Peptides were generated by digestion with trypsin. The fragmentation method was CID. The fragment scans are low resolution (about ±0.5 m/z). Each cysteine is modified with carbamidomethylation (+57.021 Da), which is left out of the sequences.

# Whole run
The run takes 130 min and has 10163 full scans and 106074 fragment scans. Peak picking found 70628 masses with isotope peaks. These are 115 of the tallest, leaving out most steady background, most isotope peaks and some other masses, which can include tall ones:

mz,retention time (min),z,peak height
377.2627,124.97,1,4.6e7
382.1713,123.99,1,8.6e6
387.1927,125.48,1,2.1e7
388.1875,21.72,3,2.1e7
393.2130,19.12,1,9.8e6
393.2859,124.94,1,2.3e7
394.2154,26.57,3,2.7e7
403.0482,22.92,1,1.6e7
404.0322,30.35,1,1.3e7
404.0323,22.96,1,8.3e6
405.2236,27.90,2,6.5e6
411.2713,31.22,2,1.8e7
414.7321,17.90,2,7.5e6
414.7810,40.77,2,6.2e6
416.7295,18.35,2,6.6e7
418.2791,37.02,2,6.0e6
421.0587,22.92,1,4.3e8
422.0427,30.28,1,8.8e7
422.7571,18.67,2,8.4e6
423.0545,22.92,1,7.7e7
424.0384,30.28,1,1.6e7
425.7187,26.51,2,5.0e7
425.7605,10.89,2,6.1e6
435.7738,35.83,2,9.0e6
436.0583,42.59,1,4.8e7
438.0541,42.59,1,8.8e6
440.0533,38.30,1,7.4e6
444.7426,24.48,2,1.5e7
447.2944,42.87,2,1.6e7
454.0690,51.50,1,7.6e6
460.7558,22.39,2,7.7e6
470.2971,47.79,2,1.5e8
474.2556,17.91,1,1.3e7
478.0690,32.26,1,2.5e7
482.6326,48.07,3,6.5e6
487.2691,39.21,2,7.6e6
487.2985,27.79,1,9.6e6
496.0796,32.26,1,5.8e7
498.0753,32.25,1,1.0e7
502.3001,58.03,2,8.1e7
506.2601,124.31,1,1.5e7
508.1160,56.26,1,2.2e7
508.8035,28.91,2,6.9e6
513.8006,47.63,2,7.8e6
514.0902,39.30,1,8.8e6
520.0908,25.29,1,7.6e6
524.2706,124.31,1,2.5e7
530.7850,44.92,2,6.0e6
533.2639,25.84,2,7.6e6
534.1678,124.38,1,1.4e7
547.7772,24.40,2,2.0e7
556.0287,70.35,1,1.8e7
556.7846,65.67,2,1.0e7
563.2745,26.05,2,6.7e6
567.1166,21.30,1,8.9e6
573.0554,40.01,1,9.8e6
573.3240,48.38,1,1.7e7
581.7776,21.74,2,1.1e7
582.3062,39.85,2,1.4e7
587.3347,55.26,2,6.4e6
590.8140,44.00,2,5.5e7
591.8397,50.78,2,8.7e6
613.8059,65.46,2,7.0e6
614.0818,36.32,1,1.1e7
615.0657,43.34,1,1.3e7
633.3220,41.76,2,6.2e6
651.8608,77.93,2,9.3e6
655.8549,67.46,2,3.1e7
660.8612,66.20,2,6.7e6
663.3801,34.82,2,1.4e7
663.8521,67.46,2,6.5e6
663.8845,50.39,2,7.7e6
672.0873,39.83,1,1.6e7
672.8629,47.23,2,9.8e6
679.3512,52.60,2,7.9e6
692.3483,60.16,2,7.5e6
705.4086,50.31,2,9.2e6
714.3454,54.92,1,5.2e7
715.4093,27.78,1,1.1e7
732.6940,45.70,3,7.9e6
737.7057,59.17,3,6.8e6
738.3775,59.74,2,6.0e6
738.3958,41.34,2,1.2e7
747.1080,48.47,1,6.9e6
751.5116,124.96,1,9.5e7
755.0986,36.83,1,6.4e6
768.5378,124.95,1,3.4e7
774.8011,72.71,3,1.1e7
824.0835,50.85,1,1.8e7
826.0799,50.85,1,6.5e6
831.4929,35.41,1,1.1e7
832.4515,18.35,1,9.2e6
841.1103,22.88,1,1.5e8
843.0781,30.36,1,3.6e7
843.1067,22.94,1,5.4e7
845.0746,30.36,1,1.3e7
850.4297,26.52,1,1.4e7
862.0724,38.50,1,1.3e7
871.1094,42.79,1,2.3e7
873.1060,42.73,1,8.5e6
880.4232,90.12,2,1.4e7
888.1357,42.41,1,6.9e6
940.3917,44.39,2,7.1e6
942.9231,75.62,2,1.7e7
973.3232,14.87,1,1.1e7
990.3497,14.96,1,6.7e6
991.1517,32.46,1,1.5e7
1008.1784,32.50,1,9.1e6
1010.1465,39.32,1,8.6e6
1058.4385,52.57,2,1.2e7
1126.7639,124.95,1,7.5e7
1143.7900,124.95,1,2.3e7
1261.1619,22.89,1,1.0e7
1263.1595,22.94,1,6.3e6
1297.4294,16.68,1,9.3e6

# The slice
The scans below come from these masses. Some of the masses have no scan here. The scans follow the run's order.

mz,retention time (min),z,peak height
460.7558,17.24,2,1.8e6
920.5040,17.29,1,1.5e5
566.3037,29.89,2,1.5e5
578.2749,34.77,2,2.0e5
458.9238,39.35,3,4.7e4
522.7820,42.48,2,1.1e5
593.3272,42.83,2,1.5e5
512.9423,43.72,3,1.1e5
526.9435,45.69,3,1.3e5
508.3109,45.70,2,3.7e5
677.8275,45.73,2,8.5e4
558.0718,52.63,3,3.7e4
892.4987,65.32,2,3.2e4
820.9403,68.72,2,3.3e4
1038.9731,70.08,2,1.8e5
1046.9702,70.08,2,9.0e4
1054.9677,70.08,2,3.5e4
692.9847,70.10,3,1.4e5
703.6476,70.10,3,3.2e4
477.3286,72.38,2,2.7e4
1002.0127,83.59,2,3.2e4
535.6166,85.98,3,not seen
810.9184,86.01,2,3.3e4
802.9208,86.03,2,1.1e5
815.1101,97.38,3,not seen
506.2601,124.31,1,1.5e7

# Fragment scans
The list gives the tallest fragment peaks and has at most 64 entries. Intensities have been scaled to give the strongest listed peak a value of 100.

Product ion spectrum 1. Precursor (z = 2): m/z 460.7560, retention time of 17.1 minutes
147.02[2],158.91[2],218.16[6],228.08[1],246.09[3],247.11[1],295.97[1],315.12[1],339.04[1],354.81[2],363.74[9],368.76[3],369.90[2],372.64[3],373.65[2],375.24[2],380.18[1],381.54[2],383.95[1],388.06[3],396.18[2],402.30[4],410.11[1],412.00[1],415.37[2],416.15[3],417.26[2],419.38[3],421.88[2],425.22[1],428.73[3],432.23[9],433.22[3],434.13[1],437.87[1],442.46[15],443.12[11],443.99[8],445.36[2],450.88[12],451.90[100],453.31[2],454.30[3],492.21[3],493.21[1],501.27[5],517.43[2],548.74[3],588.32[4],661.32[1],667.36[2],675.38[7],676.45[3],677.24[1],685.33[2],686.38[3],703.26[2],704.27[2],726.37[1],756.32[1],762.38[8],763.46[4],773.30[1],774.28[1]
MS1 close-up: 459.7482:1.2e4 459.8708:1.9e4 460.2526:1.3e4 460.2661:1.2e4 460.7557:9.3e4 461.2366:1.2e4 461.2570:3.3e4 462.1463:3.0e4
Possible identities:
1) TGSSSVAIAK (0.99)
Ions assigned: p-H2O 2+ = 451.90, y_8 = 762.38, y_6 = 588.32, y_8 13C = 763.46, y_4 = 402.30, b_3 = 246.09, b_2 = 158.91, y_1 = 147.02

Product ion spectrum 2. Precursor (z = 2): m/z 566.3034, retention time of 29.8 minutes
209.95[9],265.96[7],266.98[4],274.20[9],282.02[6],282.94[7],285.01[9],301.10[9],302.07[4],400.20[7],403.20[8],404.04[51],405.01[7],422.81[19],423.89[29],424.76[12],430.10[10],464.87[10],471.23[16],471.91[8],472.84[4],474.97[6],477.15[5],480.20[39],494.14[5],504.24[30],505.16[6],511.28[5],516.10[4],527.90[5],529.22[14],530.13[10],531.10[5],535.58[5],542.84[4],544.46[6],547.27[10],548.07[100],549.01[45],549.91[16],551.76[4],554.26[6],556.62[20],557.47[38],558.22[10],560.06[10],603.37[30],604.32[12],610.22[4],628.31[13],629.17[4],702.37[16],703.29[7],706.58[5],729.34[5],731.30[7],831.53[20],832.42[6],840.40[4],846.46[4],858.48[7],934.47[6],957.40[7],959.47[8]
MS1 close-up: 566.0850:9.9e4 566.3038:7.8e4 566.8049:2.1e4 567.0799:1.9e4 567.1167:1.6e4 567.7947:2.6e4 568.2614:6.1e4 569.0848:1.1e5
Possible identities:
1) TAQEVVTEVR (0.99)
Ions assigned: y_8 2+ = 480.20, p-H2O 2+ = 557.47, y_4 = 504.24, y_5 = 603.37, y_7 = 831.53, y_8-H2O 2+ = 471.23, y_6 = 702.37, b_5 = 529.22, b_6 = 628.31, y_5 13C = 604.32, b_4 = 430.10, y_2 = 274.20, b_3 = 301.10, y_3 = 403.20, y_8 = 959.47, b_9 = 957.40, b_8 = 858.48, y_6 13C = 703.29, y_7 13C = 832.42, y_4 13C = 505.16, b_7 = 729.34, b_5-H2O = 511.28, b_6 13C = 629.17, b_8-H2O = 840.40, b_6-H2O = 610.22

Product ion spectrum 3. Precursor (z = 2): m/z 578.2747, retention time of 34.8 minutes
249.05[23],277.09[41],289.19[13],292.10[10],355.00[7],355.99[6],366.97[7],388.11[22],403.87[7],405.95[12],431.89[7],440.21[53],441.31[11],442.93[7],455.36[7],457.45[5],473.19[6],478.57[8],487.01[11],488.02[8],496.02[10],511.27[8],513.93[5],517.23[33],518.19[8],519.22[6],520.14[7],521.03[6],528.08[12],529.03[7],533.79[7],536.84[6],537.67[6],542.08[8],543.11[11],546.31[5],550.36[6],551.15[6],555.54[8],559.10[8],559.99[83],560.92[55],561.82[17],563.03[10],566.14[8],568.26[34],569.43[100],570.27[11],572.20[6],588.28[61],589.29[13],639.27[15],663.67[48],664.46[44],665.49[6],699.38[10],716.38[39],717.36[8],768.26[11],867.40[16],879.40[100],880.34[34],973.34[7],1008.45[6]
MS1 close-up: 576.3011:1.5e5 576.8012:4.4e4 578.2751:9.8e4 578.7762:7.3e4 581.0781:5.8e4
Possible identities:
1) FEYQAEVNR (0.99)
Ions assigned: p-H2O 2+ = 569.43, y_7 = 879.40, y_5 = 588.28, b_3 = 440.21, b_2 = 277.09, y_6 = 716.38, y_7 13C = 880.34, b_4 = 568.26, y_4 = 517.23, a_2 = 249.05, y_3 = 388.11, b_7 = 867.40, b_5 = 639.27, y_2 = 289.19, y_5 13C = 589.29, b_3 13C = 441.31, b_6 = 768.26, y_6-NH3 = 699.38, y_4 13C = 518.19, y_6 13C = 717.36, b_4-NH3 = 551.15, y_8 = 1008.45, b_4-H2O = 550.36

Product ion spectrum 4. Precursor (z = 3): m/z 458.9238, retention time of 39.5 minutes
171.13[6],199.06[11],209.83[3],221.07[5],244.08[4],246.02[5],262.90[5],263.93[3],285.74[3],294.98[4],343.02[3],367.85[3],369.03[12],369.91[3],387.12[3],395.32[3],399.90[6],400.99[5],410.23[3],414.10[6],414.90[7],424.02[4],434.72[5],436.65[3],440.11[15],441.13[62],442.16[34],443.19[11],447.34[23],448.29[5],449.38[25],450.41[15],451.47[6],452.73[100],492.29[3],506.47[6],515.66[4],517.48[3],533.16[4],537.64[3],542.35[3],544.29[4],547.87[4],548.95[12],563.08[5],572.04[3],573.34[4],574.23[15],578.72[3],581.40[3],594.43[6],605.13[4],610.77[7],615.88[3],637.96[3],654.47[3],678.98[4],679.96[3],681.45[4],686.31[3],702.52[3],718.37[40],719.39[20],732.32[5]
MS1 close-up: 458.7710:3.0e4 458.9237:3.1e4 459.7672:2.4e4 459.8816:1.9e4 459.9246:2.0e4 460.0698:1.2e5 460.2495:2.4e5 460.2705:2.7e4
Possible identities: unassigned

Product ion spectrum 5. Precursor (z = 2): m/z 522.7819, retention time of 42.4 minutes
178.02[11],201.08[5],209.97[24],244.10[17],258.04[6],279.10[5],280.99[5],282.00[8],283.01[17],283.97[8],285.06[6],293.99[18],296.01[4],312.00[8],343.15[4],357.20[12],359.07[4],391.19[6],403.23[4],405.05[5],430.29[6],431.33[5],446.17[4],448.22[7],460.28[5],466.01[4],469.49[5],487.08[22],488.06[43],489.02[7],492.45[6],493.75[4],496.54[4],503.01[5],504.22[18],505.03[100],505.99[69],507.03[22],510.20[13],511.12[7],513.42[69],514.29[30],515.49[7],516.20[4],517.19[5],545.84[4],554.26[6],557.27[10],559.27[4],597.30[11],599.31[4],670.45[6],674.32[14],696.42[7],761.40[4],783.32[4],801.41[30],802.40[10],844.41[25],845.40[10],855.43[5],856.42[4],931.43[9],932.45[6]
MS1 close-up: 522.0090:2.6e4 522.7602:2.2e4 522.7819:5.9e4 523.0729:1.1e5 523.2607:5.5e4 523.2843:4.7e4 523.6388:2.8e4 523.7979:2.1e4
Possible identities:
1) ISGLDLSDPK (0.98)
Ions assigned: p-H2O 2+ = 513.42, b_8 = 801.41, y_8 = 844.41, y_2 = 244.10, y_6 = 674.32, b_8 13C = 802.40, y_8 13C = 845.40, y_9 = 931.43, y_9 13C = 932.45, b_3 = 258.04, b_2 = 201.08, b_6 = 599.31, y_5 = 559.27, b_8-H2O = 783.32, y_4 = 446.17, a_4 = 343.15, y_3 = 359.07

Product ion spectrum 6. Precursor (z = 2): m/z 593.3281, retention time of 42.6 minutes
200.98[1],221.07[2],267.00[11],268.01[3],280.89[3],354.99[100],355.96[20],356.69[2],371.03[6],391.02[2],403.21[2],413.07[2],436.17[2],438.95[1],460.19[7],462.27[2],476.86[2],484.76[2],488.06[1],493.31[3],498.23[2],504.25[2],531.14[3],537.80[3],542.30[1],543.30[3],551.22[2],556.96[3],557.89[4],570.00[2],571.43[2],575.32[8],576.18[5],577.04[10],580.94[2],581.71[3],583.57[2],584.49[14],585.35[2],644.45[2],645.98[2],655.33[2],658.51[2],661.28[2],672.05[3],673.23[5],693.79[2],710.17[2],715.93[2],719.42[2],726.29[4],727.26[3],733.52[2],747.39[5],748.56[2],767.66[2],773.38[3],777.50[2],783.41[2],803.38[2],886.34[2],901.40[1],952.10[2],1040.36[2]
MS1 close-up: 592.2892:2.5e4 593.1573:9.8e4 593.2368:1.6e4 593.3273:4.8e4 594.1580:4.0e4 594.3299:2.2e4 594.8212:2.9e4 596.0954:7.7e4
Possible identities:
1) AEVLELAGNAAK (0.90)
Ions assigned: p-H2O 2+ = 584.49, y_5 = 460.19, b_7 = 726.29, y_11 2+ = 557.89, y_8 = 773.38, y_6 = 531.14, b_7 13C = 727.26, y_10 2+ = 493.31, y_7 = 644.45, y_4 = 403.21, y_9 = 886.34, b_4 = 413.07

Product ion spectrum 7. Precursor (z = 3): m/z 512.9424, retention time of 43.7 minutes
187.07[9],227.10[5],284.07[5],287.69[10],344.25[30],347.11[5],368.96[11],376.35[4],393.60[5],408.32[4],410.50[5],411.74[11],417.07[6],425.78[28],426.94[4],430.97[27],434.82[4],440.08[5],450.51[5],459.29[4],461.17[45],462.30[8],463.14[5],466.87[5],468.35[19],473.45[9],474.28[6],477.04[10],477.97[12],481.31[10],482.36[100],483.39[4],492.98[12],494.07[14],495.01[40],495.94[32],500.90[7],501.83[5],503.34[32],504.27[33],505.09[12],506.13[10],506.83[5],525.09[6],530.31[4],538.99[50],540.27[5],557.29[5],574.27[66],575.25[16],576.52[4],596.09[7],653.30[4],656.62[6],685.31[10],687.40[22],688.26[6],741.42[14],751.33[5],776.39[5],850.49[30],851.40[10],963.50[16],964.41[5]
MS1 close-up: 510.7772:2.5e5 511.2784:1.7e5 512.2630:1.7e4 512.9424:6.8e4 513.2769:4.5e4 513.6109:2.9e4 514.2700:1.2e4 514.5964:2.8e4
Possible identities:
1) GLLHSDQVLINDGR (0.99)
Ions assigned: b_9 2+ = 482.36, y_5 = 574.27, b_10 2+ = 538.99, y_4 = 461.17, y_6 2+ = 344.25, b_8 = 850.49, b_8 2+ = 425.78, y_6 = 687.40, b_9 = 963.50, y_5 13C = 575.25, y_13 3+ = 494.07, b_8 13C = 851.40, y_5 2+ = 287.69, b_9-H2O 2+ = 473.45, y_4 13C = 462.30, y_6 13C = 688.26, b_9 13C = 964.41, y_3 = 347.11, y_5-NH3 = 557.29, b_7 = 751.33, b_7 2+ = 376.35, b_12 2+ = 653.30

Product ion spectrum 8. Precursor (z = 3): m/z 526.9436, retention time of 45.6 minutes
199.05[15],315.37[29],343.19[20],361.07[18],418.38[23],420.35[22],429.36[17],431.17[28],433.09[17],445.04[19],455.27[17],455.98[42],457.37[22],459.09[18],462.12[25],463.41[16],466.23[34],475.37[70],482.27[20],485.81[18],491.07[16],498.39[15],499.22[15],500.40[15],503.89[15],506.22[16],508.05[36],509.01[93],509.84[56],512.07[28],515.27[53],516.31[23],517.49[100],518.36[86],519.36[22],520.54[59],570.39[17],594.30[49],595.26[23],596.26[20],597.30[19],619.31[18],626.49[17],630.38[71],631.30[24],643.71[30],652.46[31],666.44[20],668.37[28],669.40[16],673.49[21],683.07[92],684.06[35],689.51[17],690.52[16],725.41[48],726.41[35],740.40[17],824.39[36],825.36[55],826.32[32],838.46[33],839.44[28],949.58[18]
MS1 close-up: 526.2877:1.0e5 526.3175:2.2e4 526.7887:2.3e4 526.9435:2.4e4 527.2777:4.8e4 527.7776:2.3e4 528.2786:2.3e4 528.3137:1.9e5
Possible identities:
1) FKPVFDTNPAIDSK (0.60)
Ions assigned: y_6 = 630.38, b_8 2+ = 475.37, y_12 2+ = 652.46, y_4 = 462.12, y_6 13C = 631.30, b_7 2+ = 418.38, b_12 2+ = 673.49, b_5 = 619.31, b_8 = 949.58, b_4-NH3 = 455.27

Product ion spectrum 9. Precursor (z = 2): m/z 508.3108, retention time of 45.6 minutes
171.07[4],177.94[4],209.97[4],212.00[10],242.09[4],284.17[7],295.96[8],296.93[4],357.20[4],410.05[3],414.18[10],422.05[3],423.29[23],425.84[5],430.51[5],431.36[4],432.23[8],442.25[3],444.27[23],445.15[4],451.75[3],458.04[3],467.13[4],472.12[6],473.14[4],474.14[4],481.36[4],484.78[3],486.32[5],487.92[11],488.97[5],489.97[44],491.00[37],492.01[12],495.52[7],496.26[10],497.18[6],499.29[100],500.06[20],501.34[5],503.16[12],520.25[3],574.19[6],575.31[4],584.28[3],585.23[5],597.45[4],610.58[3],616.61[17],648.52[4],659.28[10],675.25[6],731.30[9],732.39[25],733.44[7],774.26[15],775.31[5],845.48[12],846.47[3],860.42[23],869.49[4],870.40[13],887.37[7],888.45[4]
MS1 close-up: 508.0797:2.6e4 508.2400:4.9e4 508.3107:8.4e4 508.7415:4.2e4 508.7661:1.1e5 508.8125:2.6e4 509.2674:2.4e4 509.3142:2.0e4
Possible identities:
1) GLLGTAATIAK (0.99)
Ions assigned: p-H2O 2+ = 499.29, y_8 = 732.39, y_9 2+ = 423.29, y_9 = 845.48, y_5 = 503.16, y_4 = 432.23, y_8 13C = 733.44, b_3 = 284.17, y_7 = 675.25, y_6 = 574.19, y_5-NH3 = 486.32, b_10 = 869.49, b_2 = 171.07, y_9 13C = 846.47, b_5 = 442.25, b_7 = 584.28

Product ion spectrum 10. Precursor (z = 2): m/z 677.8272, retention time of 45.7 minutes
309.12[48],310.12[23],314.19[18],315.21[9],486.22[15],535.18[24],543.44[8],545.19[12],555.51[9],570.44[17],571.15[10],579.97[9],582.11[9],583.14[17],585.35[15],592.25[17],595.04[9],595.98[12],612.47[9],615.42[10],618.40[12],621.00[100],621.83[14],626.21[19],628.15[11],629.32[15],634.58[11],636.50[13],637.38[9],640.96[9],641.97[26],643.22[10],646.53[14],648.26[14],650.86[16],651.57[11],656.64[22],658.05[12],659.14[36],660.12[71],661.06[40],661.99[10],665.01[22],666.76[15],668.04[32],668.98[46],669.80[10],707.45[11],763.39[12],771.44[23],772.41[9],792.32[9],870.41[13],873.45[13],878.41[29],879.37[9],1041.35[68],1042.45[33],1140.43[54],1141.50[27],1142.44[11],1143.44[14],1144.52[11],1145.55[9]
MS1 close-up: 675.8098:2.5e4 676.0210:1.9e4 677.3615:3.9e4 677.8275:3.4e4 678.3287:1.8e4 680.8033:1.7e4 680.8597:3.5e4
Possible identities:
1) TLVYDDISDGTR (0.99)
Ions assigned: y_9 = 1041.35, y_10 = 1140.43, p-H2O 2+ = 668.98, y_9 13C = 1042.45, y_8 = 878.41, y_10 13C = 1141.50, y_5 = 535.18, b_3 = 314.19, b_5 = 592.25, y_6 = 648.26, y_7 = 763.39, y_8 13C = 879.37

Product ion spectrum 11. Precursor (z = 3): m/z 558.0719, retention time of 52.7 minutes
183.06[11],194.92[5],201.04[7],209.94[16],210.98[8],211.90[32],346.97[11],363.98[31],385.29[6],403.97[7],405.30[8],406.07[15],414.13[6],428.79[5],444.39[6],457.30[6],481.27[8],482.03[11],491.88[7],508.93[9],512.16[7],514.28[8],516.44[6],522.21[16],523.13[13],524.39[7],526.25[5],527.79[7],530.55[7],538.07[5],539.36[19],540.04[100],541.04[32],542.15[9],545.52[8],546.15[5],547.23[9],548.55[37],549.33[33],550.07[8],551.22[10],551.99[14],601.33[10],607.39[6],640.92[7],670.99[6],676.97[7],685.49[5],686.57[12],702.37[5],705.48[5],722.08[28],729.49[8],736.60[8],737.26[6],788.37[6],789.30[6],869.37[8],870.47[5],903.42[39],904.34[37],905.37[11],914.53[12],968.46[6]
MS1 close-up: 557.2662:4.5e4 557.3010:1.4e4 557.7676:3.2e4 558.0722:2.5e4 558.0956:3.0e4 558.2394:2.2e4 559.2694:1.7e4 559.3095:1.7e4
Possible identities: unassigned

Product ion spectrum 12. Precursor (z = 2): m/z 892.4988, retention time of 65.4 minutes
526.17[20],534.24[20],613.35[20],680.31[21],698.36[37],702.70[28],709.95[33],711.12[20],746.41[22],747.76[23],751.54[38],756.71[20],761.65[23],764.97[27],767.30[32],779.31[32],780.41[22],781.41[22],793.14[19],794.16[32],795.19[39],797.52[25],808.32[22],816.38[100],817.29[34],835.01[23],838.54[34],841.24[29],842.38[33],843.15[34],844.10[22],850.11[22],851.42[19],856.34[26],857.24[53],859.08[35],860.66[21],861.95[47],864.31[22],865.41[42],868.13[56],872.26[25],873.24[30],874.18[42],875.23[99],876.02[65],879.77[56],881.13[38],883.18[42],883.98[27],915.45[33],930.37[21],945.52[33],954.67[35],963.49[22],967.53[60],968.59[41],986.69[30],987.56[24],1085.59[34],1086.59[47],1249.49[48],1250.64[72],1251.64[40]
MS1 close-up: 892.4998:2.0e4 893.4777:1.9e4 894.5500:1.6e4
Possible identities:
1) NAAIAGTVVAVPTLVACR with an M+1 precursor (0.75)
Ions assigned: y_7 = 816.38, b_11 = 967.53, p-H2O 2+ = 883.18, b_11 13C = 968.59, b_8 = 698.36, y_7 13C = 817.29, y_10 = 1085.59, y_8 = 915.45, y_9 = 986.69, b_9 = 797.52, y_9 13C = 987.56, y_17 2+ = 835.01, b_8-H2O = 680.31, b_10-NH3 = 851.42

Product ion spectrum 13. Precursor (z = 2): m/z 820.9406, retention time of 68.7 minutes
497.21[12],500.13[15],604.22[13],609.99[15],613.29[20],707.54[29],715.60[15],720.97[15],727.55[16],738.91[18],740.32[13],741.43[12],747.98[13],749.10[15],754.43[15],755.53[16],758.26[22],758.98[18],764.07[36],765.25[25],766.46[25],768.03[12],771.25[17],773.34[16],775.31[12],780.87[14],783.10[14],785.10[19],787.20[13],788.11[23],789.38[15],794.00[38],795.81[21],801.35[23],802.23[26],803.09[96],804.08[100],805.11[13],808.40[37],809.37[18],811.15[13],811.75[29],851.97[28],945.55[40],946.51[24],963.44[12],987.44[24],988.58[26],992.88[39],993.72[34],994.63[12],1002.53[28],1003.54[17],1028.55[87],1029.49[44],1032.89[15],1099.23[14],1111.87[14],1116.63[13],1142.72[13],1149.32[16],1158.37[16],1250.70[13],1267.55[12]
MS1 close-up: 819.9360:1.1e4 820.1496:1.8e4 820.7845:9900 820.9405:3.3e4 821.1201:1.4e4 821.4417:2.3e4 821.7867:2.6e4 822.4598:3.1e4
Possible identities:
1) LPSSDIPDILTDVQK (0.90)
Ions assigned: y_9 = 1028.55, y_9 13C = 1029.49, b_6 = 613.29, b_5 = 500.13, b_12 = 1267.55

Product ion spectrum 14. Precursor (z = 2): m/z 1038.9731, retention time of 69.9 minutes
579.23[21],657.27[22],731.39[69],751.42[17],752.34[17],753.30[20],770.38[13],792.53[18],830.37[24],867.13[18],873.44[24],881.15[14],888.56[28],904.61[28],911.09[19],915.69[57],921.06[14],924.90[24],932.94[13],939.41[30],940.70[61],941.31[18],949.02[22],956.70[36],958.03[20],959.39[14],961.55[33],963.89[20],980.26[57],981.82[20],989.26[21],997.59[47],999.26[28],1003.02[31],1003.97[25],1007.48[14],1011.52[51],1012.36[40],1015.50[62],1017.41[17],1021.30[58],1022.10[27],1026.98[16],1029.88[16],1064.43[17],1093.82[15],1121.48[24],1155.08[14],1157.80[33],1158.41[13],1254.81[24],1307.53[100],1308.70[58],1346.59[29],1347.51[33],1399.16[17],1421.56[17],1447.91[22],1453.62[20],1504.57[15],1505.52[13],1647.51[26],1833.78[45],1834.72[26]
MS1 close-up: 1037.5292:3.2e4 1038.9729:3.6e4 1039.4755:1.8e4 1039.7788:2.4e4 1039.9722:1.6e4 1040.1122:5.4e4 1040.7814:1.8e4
Possible identities:
1) VENQDAIDACMVGMLADPK (0.99)
Ions assigned: y_12 = 1307.53, y_7 = 731.39, y_12 13C = 1308.70, b_17 = 1833.78, y_9 = 961.55, b_9-NH3 = 939.41, b_12 = 1346.59, b_17 13C = 1834.72, y_17 2+ = 924.90, y_8 = 830.37, y_10 = 1121.48, b_6 = 657.27, b_7-NH3 = 753.30, p-H2O 2+ = 1029.88, b_7 = 770.38

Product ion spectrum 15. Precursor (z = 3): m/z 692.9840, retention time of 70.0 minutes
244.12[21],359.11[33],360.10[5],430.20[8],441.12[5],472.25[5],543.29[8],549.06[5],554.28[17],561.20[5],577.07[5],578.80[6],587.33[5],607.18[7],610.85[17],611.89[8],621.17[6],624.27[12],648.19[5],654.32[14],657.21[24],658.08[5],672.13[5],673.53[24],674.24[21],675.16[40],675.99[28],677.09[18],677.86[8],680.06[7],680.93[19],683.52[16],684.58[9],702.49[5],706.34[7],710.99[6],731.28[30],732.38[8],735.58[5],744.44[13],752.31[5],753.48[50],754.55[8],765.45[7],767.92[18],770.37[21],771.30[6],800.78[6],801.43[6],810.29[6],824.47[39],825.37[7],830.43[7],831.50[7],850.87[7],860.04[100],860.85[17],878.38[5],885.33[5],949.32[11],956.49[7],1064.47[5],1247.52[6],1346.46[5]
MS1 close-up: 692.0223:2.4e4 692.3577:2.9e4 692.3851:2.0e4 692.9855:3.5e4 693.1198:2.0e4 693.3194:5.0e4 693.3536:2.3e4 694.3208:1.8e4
Same neutral mass as scan 14, at another charge and at about the same time. Recurring here: scan 14's b_6, b_7, b_12, y_7 and y_8.
Possible identities:
1) VENQDAIDACMVGMLADPK (0.99)
Ions assigned: b_16 2+ = 860.04, b_15 2+ = 824.47, y_3 = 359.11, y_7 = 731.28, b_6 = 657.21, b_12 2+ = 673.53, y_6 = 674.24, y_2 = 244.12, b_7 = 770.37, b_14 2+ = 767.92, y_12 2+ = 654.32, b_11 2+ = 624.27, y_4 = 430.20, y_7 13C = 732.38, y_5 = 543.29, y_8 = 830.43, b_16-H2O 2+ = 850.87, b_9 = 956.49, b_11 = 1247.52, b_7 13C = 771.30, y_13 2+ = 710.99, b_6 13C = 658.08, b_7-H2O = 752.31, y_9-H2O 2+ = 472.25, b_8 = 885.33, y_10 2+ = 561.20, b_12 = 1346.46, y_3 13C = 360.10

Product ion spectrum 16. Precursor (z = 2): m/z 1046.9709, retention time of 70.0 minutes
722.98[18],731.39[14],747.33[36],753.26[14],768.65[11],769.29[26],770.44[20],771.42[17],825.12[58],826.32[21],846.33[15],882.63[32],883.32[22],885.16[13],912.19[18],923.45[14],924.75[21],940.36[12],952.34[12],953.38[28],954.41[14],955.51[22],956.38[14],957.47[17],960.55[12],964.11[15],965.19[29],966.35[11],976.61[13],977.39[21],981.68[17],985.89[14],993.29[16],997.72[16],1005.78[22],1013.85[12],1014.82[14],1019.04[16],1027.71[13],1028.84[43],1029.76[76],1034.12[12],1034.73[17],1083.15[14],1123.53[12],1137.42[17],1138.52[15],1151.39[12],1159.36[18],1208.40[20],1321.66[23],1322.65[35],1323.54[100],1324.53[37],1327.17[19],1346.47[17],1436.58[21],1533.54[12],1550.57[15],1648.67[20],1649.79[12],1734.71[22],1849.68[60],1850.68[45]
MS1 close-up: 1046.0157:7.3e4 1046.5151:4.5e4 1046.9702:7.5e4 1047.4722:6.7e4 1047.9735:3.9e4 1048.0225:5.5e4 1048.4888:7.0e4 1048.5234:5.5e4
Against scan 14, this peptide measures about 16.00 Da heavier. Shared peaks include that scan's b_12. Shifted by that mass: that scan's b_17 to 1849.68, y_7 to 747.33, y_8 to 846.33, y_9 to 977.39, y_10 to 1137.42.
Possible identities:
1) VENQDAIDACMVGM[Oxidation]LADPK (0.98)
Ions assigned: y_12 = 1323.54, b_17 = 1849.68, b_17 13C = 1850.68, y_12 13C = 1324.53, y_7 = 747.33, b_16 = 1734.71, y_13 = 1436.58, y_9 = 977.39, y_11 = 1208.40, y_10 = 1137.42, b_12 = 1346.47, b_14 = 1550.57, y_10 13C = 1138.52, y_8 = 846.33, b_7-NH3 = 753.26, b_14-NH3 = 1533.54

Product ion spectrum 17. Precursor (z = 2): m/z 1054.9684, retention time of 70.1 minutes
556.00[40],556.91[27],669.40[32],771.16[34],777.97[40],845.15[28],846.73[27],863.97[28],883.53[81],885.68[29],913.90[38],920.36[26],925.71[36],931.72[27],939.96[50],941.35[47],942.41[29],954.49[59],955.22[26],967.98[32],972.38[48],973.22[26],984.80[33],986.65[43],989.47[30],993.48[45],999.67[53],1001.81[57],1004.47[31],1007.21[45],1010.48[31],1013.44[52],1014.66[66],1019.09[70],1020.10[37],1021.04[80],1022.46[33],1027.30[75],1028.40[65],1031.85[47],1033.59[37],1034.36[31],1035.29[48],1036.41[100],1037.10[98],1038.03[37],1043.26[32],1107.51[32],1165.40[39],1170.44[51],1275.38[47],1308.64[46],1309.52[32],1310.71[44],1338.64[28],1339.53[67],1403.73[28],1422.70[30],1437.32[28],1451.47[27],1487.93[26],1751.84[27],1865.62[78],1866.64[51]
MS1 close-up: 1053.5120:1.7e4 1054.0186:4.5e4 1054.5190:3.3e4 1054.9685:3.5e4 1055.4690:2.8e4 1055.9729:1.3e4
Compared with scan 16, this peptide measures about 15.99 Da heavier. Shifted by that mass: that scan's b_17 to 1865.62, y_9 to 993.48, y_12 to 1339.53.
Possible identities:
1) VENQDAIDACM[Oxidation]VGM[Oxidation]LADPK (0.90)
Ions assigned: b_17 = 1865.62, y_12 = 1339.53, b_17 13C = 1866.64, y_9 = 993.48

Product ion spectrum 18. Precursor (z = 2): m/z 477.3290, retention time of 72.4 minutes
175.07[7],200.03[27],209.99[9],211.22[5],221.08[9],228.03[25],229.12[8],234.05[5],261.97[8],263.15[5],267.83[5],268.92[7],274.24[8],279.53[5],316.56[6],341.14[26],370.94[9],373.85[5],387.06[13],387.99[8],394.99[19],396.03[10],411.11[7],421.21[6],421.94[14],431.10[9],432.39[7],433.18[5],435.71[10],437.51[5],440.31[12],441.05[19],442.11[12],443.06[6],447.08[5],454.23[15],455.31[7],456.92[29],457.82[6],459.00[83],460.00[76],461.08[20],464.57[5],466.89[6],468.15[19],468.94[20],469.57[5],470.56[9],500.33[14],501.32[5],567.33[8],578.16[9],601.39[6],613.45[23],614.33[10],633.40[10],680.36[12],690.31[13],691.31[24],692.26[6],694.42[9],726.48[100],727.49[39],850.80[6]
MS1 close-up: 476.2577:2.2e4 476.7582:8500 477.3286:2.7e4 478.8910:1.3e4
Possible identities:
1) NILLLLVR (0.99)
Ions assigned: y_6 = 726.48, y_6 13C = 727.49, a_2 = 200.03, b_3 = 341.14, b_2 = 228.03, y_5 = 613.45, p-H2O 2+ = 468.15, b_4 = 454.23, y_4 = 500.33, y_3 = 387.06, b_6 = 680.36, y_5 13C = 614.33, b_2-H2O = 209.99, b_5 = 567.33, y_2 = 274.24, y_1 = 175.07, y_4 13C = 501.32

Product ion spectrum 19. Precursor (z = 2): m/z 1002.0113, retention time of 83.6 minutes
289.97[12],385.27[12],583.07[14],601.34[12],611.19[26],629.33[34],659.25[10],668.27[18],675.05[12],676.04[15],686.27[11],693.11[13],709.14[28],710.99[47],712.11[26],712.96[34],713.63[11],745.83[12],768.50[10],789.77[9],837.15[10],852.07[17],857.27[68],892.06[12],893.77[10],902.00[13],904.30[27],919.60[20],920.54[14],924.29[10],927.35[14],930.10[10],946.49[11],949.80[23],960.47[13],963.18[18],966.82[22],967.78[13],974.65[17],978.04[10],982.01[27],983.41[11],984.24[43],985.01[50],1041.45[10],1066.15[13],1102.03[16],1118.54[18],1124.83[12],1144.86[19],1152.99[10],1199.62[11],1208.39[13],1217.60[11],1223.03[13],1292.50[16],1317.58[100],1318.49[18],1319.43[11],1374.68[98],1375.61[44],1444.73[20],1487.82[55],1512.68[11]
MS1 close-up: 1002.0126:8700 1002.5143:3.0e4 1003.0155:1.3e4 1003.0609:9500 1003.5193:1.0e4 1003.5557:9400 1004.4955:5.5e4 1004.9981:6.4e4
Possible identities:
1) TVMAILGPADMVDDVTGGLK (0.90)
Ions assigned: y_13 = 1317.58, y_14 = 1374.68, y_15 = 1487.82, y_14 13C = 1375.61, b_6 = 629.33, b_6-H2O or y_12 2+ = 611.19, b_7-H2O = 668.27, y_13 13C = 1318.49, y_18 2+ = 902.00, a_6 = 601.34, b_4-H2O = 385.27, b_12 = 1199.62, b_7 = 686.27, y_13 2+ = 659.25

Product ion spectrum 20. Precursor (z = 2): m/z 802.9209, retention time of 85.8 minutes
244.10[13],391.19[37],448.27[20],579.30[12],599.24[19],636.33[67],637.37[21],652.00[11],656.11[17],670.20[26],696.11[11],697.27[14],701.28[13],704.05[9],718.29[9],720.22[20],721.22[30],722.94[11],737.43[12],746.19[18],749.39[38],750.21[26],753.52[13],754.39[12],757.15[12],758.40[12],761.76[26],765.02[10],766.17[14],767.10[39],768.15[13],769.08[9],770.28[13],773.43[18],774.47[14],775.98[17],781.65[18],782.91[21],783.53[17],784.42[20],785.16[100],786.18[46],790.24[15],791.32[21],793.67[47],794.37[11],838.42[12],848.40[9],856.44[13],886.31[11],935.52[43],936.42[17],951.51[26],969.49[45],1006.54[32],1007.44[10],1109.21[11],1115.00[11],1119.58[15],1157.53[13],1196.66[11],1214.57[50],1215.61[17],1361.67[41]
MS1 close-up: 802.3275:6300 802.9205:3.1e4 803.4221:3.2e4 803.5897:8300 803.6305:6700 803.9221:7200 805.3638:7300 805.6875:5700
Possible identities:
1) AADLDIASVLGMGFPK (0.99)
Ions assigned: y_6 = 636.33, b_13 = 1214.57, p-H2O 2+ = 793.67, b_10 = 969.49, y_9 = 935.52, b_14 = 1361.67, y_7 = 749.39, y_3 = 391.19, y_10 = 1006.54, b_7 = 670.20, b_10-H2O = 951.51, y_6 13C = 637.37, y_4 = 448.27, b_6 = 599.24, y_9 13C = 936.42, b_13 13C = 1215.61, y_11 = 1119.58, b_9 = 856.44, b_12 = 1157.53, y_2 = 244.10, b_9-H2O = 838.42, y_5 = 579.30, b_13-H2O = 1196.66, y_10 13C = 1007.44, y_8 = 848.40

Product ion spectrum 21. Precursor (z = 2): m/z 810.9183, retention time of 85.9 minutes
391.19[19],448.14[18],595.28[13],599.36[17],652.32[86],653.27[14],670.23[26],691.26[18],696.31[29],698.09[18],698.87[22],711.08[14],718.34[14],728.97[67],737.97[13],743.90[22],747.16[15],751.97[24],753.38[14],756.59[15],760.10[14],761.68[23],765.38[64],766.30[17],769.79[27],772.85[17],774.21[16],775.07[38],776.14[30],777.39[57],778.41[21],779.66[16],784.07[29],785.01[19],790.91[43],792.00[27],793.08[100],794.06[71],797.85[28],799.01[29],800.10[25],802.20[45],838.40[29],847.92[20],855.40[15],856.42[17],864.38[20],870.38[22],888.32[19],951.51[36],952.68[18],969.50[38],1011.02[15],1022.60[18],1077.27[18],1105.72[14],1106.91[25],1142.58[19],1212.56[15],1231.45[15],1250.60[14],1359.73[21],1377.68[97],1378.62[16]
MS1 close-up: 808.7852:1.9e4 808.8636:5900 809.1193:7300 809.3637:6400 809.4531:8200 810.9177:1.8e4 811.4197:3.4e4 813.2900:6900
Relative to scan 20, the neutral mass is about 15.99 Da heavier. The peaks in common include that scan's b_6, b_7, b_9, b_10, y_3 and y_4. Shifted by that mass: scan 20's b_14 to 1377.68, y_5 to 595.28, y_6 to 652.32, y_7 to 765.38, y_8 to 864.38.
Possible identities:
1) AADLDIASVLGM[Oxidation]GFPK (0.99)
Ions assigned: b_14 = 1377.68, y_6 = 652.32, y_7 = 765.38, p-H2O 2+ = 802.20, b_10 = 969.50, y_9 = 951.51, b_9-H2O = 838.40, b_7 = 670.23, b_14-H2O = 1359.73, y_8 = 864.38, y_3 = 391.19, y_9 13C = 952.68, y_4 = 448.14, y_10 = 1022.60, y_7 13C = 766.30, b_9 = 856.42, b_6 = 599.36, b_14 13C = 1378.62, b_13-H2O = 1212.56, y_6 13C = 653.27, y_12 = 1250.60, y_5 = 595.28

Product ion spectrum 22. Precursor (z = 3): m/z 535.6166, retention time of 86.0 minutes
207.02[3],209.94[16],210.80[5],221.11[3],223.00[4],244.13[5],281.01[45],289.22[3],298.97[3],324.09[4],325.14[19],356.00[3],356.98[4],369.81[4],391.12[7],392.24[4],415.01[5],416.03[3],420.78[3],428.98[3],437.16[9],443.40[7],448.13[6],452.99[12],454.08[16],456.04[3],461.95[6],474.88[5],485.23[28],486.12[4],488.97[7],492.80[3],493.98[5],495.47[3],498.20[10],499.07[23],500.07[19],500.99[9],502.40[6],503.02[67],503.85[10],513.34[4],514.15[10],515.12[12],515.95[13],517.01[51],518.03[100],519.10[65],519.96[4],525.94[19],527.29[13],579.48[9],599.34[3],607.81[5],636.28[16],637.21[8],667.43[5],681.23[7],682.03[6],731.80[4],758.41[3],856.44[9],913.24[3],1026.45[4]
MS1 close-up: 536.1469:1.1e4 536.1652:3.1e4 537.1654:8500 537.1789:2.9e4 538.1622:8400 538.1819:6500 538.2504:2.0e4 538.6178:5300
Same neutral mass as scan 20, in a different charge state and at about the same time. Recurring here: that scan's b_6, b_9, y_2, y_3, y_4 and y_6.
Possible identities:
1) AADLDIASVLGMGFPK (0.90)
Ions assigned: b_10 2+ = 485.23, y_6 = 636.28, b_11 2+ = 514.15, b_12 2+ or y_5 = 579.48, b_9 = 856.44, y_6 13C = 637.21, y_3 = 391.12, y_4 = 448.13, b_13 2+ = 607.81, y_2 = 244.13, y_14 2+ = 731.80, b_11 = 1026.45, b_6 = 599.34

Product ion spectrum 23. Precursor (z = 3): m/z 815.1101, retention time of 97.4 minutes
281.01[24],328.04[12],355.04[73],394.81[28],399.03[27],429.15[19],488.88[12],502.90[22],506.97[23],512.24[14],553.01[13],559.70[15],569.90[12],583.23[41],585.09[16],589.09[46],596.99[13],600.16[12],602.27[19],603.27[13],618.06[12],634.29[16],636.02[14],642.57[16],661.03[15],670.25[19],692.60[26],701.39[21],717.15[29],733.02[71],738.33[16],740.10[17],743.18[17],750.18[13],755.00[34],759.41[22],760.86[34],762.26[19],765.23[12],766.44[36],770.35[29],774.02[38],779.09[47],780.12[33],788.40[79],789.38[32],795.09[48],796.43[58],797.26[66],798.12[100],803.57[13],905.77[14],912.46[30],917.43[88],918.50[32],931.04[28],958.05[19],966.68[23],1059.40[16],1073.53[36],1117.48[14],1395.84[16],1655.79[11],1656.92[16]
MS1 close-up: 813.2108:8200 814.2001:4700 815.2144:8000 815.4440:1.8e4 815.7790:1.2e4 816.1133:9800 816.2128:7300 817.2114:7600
Possible identities:
1) DVLALASLEVDLSSIEPGSTVTVK (0.99)
Ions assigned: y_9 = 917.43, y_8 = 788.40, b_6 = 583.23, y_15 2+ = 766.44, b_15-H2O 2+ = 755.00, y_9 13C = 918.50, y_8 13C = 789.38, b_9 = 912.46, y_8-H2O = 770.35, y_14 2+ = 717.15, y_8 2+ = 394.81, y_18 2+ = 931.04, b_4 = 399.03, y_19 2+ = 966.68, y_4-NH3 = 429.15, b_7 = 670.25, y_6 = 634.29, y_11 = 1117.48, b_5 = 512.24, b_18 2+ = 905.77, b_3 = 328.04, b_16 = 1655.79

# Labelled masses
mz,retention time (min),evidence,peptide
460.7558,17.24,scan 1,TGSSSVAIAK
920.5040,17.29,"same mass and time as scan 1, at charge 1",TGSSSVAIAK
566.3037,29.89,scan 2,TAQEVVTEVR
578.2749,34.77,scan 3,FEYQAEVNR
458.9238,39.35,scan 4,unassigned
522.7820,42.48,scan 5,ISGLDLSDPK
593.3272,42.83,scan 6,AEVLELAGNAAK
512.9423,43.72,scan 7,GLLHSDQVLINDGR
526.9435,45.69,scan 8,FKPVFDTNPAIDSK (uncertain)
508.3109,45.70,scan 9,GLLGTAATIAK
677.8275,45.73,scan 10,TLVYDDISDGTR
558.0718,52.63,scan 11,unassigned
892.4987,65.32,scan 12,NAAIAGTVVAVPTLVACR with an M+1 precursor (uncertain)
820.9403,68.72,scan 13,LPSSDIPDILTDVQK
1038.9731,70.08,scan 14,VENQDAIDACMVGMLADPK
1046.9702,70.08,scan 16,VENQDAIDACMVGM[Oxidation]LADPK
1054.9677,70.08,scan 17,VENQDAIDACM[Oxidation]VGM[Oxidation]LADPK
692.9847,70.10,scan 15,VENQDAIDACMVGMLADPK
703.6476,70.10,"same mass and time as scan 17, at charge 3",VENQDAIDACM[Oxidation]VGM[Oxidation]LADPK
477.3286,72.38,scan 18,NILLLLVR
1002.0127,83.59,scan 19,TVMAILGPADMVDDVTGGLK
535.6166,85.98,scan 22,AADLDIASVLGMGFPK
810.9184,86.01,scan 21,AADLDIASVLGM[Oxidation]GFPK
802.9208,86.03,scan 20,AADLDIASVLGMGFPK
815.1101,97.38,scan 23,DVLALASLEVDLSSIEPGSTVTVK
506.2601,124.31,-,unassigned